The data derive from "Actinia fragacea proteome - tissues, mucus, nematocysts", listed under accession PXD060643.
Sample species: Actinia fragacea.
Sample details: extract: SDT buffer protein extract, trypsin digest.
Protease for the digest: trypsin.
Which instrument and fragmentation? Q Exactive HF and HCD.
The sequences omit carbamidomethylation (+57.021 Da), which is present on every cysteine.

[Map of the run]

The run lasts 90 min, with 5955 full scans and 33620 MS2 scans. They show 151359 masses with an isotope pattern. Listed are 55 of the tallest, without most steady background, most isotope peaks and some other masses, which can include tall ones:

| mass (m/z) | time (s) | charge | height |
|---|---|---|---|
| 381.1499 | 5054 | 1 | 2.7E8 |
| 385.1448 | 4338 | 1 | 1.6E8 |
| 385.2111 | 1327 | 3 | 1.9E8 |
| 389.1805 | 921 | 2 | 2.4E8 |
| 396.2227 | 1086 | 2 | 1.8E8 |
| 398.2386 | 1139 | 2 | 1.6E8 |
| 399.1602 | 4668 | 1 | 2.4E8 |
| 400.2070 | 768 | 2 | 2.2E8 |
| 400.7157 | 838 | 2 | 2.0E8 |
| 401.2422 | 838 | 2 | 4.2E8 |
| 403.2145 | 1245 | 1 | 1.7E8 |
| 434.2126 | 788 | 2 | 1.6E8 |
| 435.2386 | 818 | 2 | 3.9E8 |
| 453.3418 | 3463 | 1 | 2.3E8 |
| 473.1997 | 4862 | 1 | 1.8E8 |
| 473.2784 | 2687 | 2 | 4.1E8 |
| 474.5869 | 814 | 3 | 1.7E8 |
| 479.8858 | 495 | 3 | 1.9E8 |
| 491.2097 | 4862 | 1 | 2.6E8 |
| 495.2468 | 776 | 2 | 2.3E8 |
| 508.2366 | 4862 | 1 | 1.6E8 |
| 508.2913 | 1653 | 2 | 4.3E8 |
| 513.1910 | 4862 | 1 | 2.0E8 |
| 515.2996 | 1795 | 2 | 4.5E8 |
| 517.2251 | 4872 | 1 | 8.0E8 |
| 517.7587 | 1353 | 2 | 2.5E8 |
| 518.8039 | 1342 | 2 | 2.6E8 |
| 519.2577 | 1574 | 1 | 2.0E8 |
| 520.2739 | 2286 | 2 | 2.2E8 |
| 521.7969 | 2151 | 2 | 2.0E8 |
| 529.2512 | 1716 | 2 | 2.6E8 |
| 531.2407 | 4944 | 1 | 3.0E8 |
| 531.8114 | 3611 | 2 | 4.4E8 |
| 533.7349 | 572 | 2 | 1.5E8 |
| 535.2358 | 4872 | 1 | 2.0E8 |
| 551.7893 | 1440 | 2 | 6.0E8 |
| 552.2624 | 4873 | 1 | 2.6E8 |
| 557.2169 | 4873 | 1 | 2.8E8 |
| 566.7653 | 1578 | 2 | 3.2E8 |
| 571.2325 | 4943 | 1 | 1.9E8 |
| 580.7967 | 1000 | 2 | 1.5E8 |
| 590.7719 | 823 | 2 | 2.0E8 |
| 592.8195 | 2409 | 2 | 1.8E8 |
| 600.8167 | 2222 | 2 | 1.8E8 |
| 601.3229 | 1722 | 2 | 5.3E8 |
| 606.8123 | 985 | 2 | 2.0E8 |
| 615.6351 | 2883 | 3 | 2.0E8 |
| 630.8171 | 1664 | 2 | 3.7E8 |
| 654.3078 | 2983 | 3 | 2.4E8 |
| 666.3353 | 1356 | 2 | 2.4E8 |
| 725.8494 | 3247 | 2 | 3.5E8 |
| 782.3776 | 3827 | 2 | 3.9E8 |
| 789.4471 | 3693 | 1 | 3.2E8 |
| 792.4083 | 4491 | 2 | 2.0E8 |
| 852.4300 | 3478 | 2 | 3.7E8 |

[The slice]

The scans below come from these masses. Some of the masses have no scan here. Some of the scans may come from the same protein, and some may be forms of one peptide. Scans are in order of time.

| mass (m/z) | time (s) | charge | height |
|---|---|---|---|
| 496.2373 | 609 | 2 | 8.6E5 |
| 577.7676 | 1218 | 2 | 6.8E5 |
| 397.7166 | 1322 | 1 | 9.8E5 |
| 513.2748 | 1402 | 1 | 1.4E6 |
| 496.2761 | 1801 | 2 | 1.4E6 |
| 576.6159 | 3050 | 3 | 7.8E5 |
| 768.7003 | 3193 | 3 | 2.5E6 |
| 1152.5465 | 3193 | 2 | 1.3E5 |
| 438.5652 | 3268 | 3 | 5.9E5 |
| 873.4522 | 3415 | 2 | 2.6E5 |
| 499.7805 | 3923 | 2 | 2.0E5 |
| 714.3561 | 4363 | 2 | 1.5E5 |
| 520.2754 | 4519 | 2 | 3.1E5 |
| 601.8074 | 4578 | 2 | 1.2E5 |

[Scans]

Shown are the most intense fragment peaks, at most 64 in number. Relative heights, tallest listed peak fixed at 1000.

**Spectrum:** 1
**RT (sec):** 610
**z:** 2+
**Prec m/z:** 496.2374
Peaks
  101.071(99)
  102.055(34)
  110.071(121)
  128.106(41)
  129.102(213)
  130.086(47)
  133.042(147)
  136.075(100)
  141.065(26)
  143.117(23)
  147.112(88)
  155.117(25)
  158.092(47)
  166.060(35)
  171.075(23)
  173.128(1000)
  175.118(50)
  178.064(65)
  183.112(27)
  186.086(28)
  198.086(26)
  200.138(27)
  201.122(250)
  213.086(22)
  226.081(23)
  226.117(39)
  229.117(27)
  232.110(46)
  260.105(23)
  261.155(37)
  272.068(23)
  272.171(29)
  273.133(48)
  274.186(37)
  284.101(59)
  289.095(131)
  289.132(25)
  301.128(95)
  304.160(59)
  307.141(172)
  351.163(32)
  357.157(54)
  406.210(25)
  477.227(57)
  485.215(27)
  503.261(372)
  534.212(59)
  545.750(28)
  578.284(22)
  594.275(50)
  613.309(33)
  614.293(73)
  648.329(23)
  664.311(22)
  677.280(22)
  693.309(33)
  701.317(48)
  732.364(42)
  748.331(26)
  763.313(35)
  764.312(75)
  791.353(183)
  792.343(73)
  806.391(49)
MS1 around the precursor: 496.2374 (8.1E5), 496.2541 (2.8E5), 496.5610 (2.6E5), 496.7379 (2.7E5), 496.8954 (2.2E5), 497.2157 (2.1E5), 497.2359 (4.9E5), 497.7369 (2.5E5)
Proposed peptide: TVCQPVCK
ID confidence: 99%
Other possibilities: none found
Peaks accounted for:
147.11	y1
307.14	y2
406.21	y3
503.26	y4
791.35	y6
201.12	b2
129.10	y1-H2O
130.09	y1-NH3
289.13	y2-H2O
614.29	y5-NH3
183.11	b2-H2O
173.13	a2
226.12	int QP
232.11	int VC-CO
260.11	int VC
289.10	int CQ
357.16	int PVC
485.22	int VCQP
101.07	imm Q
133.04	imm C(cam)

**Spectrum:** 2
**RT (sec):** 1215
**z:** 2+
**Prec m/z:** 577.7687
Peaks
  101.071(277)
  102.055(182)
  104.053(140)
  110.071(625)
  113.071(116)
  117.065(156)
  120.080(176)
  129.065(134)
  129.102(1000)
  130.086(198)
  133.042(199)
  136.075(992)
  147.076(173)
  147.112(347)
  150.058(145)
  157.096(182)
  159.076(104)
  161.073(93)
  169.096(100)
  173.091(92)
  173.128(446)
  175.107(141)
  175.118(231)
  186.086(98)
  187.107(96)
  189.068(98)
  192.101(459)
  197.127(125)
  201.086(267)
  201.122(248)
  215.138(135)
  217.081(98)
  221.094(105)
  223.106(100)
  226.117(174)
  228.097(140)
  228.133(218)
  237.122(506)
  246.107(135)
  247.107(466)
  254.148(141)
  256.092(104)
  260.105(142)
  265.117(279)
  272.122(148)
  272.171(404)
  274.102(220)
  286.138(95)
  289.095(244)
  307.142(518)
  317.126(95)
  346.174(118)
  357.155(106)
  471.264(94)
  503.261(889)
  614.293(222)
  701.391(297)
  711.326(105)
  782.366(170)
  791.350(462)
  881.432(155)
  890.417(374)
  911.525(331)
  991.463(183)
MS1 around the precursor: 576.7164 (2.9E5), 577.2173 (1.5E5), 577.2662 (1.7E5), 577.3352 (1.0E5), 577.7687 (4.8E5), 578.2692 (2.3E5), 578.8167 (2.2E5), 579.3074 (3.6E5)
Relative to scan 1, the neutral mass is about 163.06 Da heavier. Recurring here: scan 1's y1, y2, y4 and y6.
Proposed peptide: YTVCQPVCK
ID confidence: 99%
Other possibilities: none found
Peaks accounted for:
147.11	y1
307.14	y2
503.26	y4
791.35	y6
890.42	y7
991.46	y8
265.12	b2
129.10	y1-H2O
130.09	y1-NH3
614.29	y5-NH3
247.11	b2-H2O
346.17	b3-H2O
237.12	a2
357.16	int PVC
101.07	imm Q
133.04	imm C(cam)
136.08	imm Y

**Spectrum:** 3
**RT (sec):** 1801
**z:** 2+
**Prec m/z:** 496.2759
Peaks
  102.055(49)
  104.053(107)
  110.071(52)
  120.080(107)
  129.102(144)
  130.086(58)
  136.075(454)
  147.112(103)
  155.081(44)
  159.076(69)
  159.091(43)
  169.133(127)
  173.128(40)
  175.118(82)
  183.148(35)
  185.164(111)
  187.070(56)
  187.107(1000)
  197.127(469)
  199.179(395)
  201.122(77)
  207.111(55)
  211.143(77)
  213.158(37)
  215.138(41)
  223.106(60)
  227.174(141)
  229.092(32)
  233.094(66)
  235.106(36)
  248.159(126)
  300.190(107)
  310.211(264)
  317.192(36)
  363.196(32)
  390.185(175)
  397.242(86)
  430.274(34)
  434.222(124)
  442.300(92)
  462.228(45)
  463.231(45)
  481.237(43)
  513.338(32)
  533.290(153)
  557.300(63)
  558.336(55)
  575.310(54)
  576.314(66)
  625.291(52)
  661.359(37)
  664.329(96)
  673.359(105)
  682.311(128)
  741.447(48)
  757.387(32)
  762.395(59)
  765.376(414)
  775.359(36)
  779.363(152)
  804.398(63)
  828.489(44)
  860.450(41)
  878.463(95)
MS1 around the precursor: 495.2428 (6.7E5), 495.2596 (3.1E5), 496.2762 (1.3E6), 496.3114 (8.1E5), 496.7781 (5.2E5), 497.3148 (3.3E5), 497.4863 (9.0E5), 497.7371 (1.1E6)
Proposed peptide: ILTMVGETK
ID confidence: 99%
Other possibilities: none found
Peaks accounted for:
147.11	y1
248.16	y2
434.22	y4
533.29	y5
664.33	y6
765.38	y7
878.46	y8
227.17	b2
129.10	y1-H2O
130.09	y1-NH3
860.45	y8-H2O
310.21	b3-H2O
199.18	a2
102.06	imm E
104.05	imm M

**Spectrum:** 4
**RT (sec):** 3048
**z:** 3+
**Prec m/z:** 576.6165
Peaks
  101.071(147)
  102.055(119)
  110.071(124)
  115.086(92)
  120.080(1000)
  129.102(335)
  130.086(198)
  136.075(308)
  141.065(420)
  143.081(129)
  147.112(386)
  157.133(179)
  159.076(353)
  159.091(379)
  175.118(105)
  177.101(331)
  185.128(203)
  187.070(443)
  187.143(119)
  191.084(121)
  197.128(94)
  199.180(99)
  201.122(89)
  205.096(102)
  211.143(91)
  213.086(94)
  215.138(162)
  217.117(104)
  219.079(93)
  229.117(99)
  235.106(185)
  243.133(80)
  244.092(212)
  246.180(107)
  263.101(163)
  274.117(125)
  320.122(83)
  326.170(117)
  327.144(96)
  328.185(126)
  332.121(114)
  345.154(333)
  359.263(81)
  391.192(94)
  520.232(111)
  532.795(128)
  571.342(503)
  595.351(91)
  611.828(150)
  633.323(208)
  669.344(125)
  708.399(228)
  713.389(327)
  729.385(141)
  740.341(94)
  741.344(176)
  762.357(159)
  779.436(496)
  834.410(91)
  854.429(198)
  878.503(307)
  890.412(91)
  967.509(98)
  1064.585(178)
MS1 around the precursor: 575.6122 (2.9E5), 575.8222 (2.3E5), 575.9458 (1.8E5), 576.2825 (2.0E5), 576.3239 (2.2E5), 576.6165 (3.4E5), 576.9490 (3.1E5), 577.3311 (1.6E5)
Proposed peptide: ADGFDGTWVAHPDLVK
ID confidence: 99%
Other possibilities: none found
Peaks accounted for:
147.11	y1
246.18	y2
359.26	y3
571.34	y5
708.40	y6
779.44	y7
878.50	y8
1064.59	y9
532.80	y9(2+)
611.83	y11(2+)
669.34	y12(2+)
187.07	b2
244.09	b3
129.10	y1-H2O
130.09	y1-NH3
159.08	a2
177.10	int GF-CO
201.12	int DL-CO
205.10	int GF
213.09	int PD
229.12	int DL
235.11	int FD-CO
263.10	int FD
320.12	int DGF
326.17	int PDL
327.14	int GTW-H2O
328.19	int DLV
345.15	int GTW
110.07	imm H
120.08	imm F
159.09	imm W

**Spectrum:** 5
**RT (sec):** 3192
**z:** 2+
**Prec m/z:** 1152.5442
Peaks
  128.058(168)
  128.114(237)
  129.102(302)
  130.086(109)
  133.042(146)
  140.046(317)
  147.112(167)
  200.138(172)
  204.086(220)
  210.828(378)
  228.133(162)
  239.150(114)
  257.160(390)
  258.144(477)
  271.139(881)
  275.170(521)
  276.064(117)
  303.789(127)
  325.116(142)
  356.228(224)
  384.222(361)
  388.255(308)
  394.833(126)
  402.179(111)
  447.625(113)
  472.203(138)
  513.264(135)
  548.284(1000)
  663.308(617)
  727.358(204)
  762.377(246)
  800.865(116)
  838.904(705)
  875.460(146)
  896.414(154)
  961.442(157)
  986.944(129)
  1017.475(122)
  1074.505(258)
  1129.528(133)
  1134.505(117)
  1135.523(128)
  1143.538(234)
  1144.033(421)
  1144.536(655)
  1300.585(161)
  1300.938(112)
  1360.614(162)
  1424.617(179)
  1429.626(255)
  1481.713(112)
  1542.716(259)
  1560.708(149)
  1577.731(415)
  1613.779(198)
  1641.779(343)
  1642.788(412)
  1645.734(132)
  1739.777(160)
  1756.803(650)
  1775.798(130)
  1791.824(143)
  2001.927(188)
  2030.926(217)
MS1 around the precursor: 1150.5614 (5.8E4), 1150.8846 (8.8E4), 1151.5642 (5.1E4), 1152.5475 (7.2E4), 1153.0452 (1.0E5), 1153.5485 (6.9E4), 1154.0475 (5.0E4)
Proposed peptide: GVNIEDVGACREELVDCLQK
ID confidence: 99%
Other possibilities: none found
Peaks accounted for:
147.11	y1
275.17	y2
388.26	y3
548.28	y4
663.31	y5
762.38	y6
875.46	y7
1577.73	y13
838.90	y14(2+)
1791.82	y15
896.41	y15(2+)
1017.48	y17(2+)
1074.51	y18(2+)
271.14	b3
384.22	b4
513.26	b5
727.36	b7
1300.59	b12
1429.63	b13
1542.72	b14
1641.78	b15
1756.80	b16
130.09	y1-NH3
257.16	y2-H2O
258.14	y2-NH3
1560.71	y13-NH3
1739.78	b16-NH3
129.10	a2
356.23	a4
1613.78	a15
1143.54	precursor-H2O(2+)
1144.03	precursor-NH3(2+)
200.14	int NI-CO
228.13	int NI
276.06	int DC
402.18	int CLQ
472.20	int NIED
133.04	imm C(cam)
1144.54	precursor-NH3(2+) isotope
1642.79	b15 isotope

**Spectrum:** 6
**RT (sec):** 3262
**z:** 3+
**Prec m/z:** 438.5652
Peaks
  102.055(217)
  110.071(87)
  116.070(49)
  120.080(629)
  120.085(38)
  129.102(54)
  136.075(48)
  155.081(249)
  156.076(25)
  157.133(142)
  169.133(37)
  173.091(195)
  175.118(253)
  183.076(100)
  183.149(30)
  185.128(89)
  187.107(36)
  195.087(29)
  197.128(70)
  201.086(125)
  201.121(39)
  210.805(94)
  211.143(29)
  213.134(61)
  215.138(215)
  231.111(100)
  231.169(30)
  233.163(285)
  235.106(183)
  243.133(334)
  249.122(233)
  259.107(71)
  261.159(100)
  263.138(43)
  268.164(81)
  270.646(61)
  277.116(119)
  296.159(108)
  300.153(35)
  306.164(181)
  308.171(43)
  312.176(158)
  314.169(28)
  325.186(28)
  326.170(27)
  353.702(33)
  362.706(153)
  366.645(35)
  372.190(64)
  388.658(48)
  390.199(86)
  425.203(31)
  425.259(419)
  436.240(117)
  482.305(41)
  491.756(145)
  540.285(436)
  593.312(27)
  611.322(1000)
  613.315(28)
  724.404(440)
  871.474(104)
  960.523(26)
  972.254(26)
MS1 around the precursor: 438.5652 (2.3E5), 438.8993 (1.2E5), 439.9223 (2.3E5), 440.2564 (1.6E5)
Proposed peptide: EALEFLADLHR
ID confidence: 99%
Other possibilities: none found
Peaks accounted for:
175.12	y1
312.18	y2
425.26	y3
213.13	y3(2+)
540.29	y4
270.65	y4(2+)
611.32	y5
306.16	y5(2+)
724.40	y6
362.71	y6(2+)
871.47	y7
436.24	y7(2+)
201.09	b2
314.17	b3
593.31	y5-H2O
353.70	y6-H2O(2+)
491.76	y8-H2O(2+)
183.08	b2-H2O
296.16	b3-H2O
425.20	b4-H2O
102.06	a1
173.09	a2
157.13	int AL-CO
185.13	int AL
215.14	int LE-CO
233.16	int FL-CO
243.13	int LE
249.12	int EF-CO
259.11	int EF-H2O
261.16	int FL
277.12	int EF
300.15	int LAD
372.19	int LEF-H2O
390.20	int LEF
110.07	imm H
120.08	imm F

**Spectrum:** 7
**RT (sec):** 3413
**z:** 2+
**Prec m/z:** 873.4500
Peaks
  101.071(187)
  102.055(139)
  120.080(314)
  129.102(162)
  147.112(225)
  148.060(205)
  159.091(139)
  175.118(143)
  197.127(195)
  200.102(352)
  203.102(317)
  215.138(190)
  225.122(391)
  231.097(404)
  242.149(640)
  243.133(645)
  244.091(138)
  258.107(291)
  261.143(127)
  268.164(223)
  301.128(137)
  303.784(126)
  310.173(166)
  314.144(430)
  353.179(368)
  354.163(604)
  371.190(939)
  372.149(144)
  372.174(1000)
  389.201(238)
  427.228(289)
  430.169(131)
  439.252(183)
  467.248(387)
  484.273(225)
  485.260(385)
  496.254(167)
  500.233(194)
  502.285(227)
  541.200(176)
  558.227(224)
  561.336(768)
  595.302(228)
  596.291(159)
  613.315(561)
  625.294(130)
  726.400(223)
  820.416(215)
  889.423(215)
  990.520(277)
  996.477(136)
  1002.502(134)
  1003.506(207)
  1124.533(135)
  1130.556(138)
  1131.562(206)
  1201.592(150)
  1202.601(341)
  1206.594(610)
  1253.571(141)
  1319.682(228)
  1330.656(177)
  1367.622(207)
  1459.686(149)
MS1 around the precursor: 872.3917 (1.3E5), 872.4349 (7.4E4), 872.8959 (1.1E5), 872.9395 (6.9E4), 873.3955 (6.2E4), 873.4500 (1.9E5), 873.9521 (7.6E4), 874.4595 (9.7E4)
Proposed peptide: ATIEQAQIELDELDR isolated at M+2
ID confidence: 55%
Other possibilities: ATIEQ[+0.9840]AQIELDELDR isolated at M+1 15%; QIEEIVSNDDIVVDR isolated at M+2 5%
Peaks accounted for, assuming the first:
175.12	y1
889.42	y7
1002.50	y8
1130.56	y9
1201.59	y10
268.16	b3-H2O
596.29	b6-H2O
101.07	imm Q
102.06	imm E
1003.51	y8 isotope
1131.56	y9 isotope
1202.60	y10 isotope

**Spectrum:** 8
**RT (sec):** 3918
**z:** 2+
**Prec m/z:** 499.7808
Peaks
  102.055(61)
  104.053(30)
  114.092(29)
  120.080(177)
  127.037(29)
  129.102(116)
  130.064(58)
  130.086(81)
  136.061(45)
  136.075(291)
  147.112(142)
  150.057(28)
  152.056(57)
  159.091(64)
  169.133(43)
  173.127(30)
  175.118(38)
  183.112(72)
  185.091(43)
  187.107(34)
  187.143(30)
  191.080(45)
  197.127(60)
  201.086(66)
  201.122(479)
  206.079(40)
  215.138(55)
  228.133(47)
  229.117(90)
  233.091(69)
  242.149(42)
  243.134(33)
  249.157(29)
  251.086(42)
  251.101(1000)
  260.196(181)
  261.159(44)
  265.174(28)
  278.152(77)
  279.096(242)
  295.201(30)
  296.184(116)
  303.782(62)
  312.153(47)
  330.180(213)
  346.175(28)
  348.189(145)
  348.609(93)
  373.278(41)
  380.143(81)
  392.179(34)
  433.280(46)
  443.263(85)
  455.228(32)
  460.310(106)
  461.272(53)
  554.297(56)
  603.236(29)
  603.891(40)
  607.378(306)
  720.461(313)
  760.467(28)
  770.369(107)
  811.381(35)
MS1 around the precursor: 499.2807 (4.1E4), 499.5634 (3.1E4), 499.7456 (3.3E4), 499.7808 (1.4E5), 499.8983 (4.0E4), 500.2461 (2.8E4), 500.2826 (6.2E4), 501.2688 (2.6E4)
Proposed peptide: DYIFSIIK
ID confidence: 99%
Other possibilities: none found
Peaks accounted for:
147.11	y1
260.20	y2
373.28	y3
460.31	y4
607.38	y5
720.46	y6
279.10	b2
392.18	b3
129.10	y1-H2O
130.09	y1-NH3
251.10	a2
173.13	int SI-CO
183.11	int SI-H2O
201.12	int SI
261.16	int IF
330.18	int IFS-H2O
348.19	int IFS
461.27	int IFSI
120.08	imm F
136.08	imm Y

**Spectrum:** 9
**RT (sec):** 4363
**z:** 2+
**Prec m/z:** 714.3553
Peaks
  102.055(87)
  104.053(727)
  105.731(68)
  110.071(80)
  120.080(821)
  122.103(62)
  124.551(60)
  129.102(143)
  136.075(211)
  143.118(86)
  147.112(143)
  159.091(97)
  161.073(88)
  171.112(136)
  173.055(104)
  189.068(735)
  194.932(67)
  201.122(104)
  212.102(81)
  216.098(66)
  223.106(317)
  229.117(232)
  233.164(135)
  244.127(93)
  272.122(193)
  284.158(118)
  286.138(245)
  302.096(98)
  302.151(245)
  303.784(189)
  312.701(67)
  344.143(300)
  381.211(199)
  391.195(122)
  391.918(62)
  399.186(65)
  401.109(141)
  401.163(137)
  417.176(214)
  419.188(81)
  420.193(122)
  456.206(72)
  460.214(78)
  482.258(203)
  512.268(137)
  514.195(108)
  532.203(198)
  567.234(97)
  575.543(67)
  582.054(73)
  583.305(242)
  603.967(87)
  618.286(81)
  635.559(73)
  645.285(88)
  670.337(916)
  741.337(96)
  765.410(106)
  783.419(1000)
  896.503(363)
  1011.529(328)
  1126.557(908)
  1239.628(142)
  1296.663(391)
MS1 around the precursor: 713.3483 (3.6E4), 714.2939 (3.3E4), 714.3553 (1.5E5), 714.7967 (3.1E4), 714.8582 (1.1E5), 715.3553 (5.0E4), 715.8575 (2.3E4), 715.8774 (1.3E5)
Proposed peptide: MGLDDLLSTTSFK
ID confidence: 99%
Other possibilities: none found
Peaks accounted for:
147.11	y1
381.21	y3
482.26	y4
583.31	y5
670.34	y6
783.42	y7
896.50	y8
1011.53	y9
1126.56	y10
1239.63	y11
1296.66	y12
189.07	b2
302.15	b3
417.18	b4
532.20	b5
645.29	b6
129.10	y1-H2O
765.41	y7-H2O
514.20	b5-H2O
161.07	a2
143.12	int GL-CO
171.11	int GL
201.12	int LS
229.12	int LD
286.14	int GLD
344.14	int LDD
401.16	int GLDD
104.05	imm M
120.08	imm F

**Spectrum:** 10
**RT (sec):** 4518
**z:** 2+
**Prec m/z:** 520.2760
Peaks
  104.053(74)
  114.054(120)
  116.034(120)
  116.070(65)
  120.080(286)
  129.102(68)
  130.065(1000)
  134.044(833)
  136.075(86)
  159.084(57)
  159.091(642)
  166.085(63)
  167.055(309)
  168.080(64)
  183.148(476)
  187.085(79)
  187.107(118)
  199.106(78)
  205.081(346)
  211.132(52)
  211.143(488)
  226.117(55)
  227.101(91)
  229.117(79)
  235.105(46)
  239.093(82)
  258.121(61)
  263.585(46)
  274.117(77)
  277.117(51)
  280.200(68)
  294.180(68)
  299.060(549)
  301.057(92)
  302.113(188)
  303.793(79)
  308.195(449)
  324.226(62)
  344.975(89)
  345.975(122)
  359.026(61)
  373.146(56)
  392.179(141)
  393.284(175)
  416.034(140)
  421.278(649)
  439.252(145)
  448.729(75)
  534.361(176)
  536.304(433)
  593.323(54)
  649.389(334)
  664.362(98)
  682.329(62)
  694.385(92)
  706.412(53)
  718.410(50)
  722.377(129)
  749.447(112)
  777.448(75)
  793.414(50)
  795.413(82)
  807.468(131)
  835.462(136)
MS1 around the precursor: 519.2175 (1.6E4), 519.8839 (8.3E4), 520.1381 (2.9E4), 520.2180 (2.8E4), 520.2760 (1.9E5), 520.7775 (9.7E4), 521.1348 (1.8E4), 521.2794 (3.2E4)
Proposed peptide: LPPIIDWAD
ID confidence: 99%
Other possibilities: none found
Peaks accounted for:
134.04	y1
205.08	y2
211.14	b2
308.20	b3
421.28	b4
534.36	b5
649.39	b6
835.46	b7
116.03	y1-H2O
373.15	y3-H2O
183.15	a2
280.20	a3
393.28	a4
807.47	a7
229.12	int ID
258.12	int WA
274.12	int DW-CO
302.11	int DW
324.23	int PII
439.25	int PIID
536.30	int PPIID
159.09	imm W

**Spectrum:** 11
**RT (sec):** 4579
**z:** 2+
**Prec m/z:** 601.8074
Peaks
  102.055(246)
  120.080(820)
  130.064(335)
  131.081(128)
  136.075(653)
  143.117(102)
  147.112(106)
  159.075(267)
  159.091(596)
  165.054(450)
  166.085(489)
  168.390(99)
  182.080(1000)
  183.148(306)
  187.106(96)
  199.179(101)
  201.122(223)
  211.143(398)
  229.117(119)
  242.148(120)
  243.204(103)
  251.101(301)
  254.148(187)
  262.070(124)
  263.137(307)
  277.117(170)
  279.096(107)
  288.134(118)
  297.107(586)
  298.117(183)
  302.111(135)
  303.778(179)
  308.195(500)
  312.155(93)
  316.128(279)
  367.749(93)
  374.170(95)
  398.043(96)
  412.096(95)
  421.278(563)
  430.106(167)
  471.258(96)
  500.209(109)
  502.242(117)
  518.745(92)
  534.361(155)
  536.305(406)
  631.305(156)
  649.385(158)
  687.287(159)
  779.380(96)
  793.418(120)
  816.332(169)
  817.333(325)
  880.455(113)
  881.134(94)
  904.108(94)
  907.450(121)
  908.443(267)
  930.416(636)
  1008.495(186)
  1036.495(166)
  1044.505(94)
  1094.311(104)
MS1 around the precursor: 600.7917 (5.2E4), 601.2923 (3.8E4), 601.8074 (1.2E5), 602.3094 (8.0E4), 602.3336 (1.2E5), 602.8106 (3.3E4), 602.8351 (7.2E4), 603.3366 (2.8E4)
Against scan 10, this peptide measures about 163.06 Da heavier. Recurring here: scan 10's b2, b3, b4, b5 and b6. Moved by the same mass: that scan's y1 to 297.11 (y2 here).
Proposed peptide: LPPIIDWADY
ID confidence: 99%
Other possibilities: none found
Peaks accounted for:
182.08	y1
297.11	y2
211.14	b2
308.20	b3
421.28	b4
534.36	b5
649.39	b6
279.10	y2-H2O
183.15	a2
536.31	int PPIID
136.08	imm Y
159.09	imm W

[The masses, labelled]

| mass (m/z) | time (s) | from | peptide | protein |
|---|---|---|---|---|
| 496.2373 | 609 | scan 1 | TVCQPVCK | Uncharacterized protein LOC116294908 (A0A6P8I0Q2) |
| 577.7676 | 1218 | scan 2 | YTVCQPVCK | Uncharacterized protein LOC116294908 (A0A6P8I0Q2) |
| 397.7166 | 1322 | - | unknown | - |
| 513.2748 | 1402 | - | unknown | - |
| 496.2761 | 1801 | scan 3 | ILTMVGETK | Uncharacterized protein LOC116301762 (A0A6P8IJX0) |
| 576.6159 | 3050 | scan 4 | ADGFDGTWVAHPDLVK | Malate synthase (A0A6P8J861) |
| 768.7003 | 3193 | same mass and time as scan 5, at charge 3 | GVNIEDVGACREELVDCLQK | Uncharacterized protein LOC116288555 isoform X2 (A0A6P8HF24) |
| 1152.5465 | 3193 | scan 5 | GVNIEDVGACREELVDCLQK | Uncharacterized protein LOC116288555 isoform X2 (A0A6P8HF24) |
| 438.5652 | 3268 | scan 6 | EALEFLADLHR | Malate synthase (A0A6P8J861) |
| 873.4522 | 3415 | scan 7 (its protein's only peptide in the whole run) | ATIEQAQIELDELDR isolated at M+2 (uncertain) | Tumor susceptibility gene 101 protein-like isoform X1 (A0A6P8I4Z5), if the peptide is right (rests on one peptide) |
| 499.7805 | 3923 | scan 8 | DYIFSIIK | Malate synthase (A0A6P8J861) |
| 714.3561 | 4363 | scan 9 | MGLDDLLSTTSFK | Uncharacterized protein LOC116301762 (A0A6P8IJX0) |
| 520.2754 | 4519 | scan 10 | LPPIIDWAD | Uncharacterized protein LOC116294908 (A0A6P8I0Q2) |
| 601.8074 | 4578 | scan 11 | LPPIIDWADY | Uncharacterized protein LOC116294908 (A0A6P8I0Q2) |

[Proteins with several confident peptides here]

- Scans 1, 2, 10 and 11: 4 peptides of Uncharacterized protein LOC116294908 (LOC116294908, A0A6P8I0Q2, Actinia tenebrosa). These scans cover residues 254-262 and 301-310 of its 365 residues.
- Scans 3 and 9: 2 peptides of Uncharacterized protein LOC116301762 (LOC116301762, A0A6P8IJX0, Actinia tenebrosa). These scans cover residues 9-17 and 194-206 of its 557 residues.
- Scans 4, 6 and 8: 3 peptides of Malate synthase (LOC116307235, A0A6P8J861, Actinia tenebrosa). These scans cover residues 90-100, 337-344 and 418-433 of its 593 residues.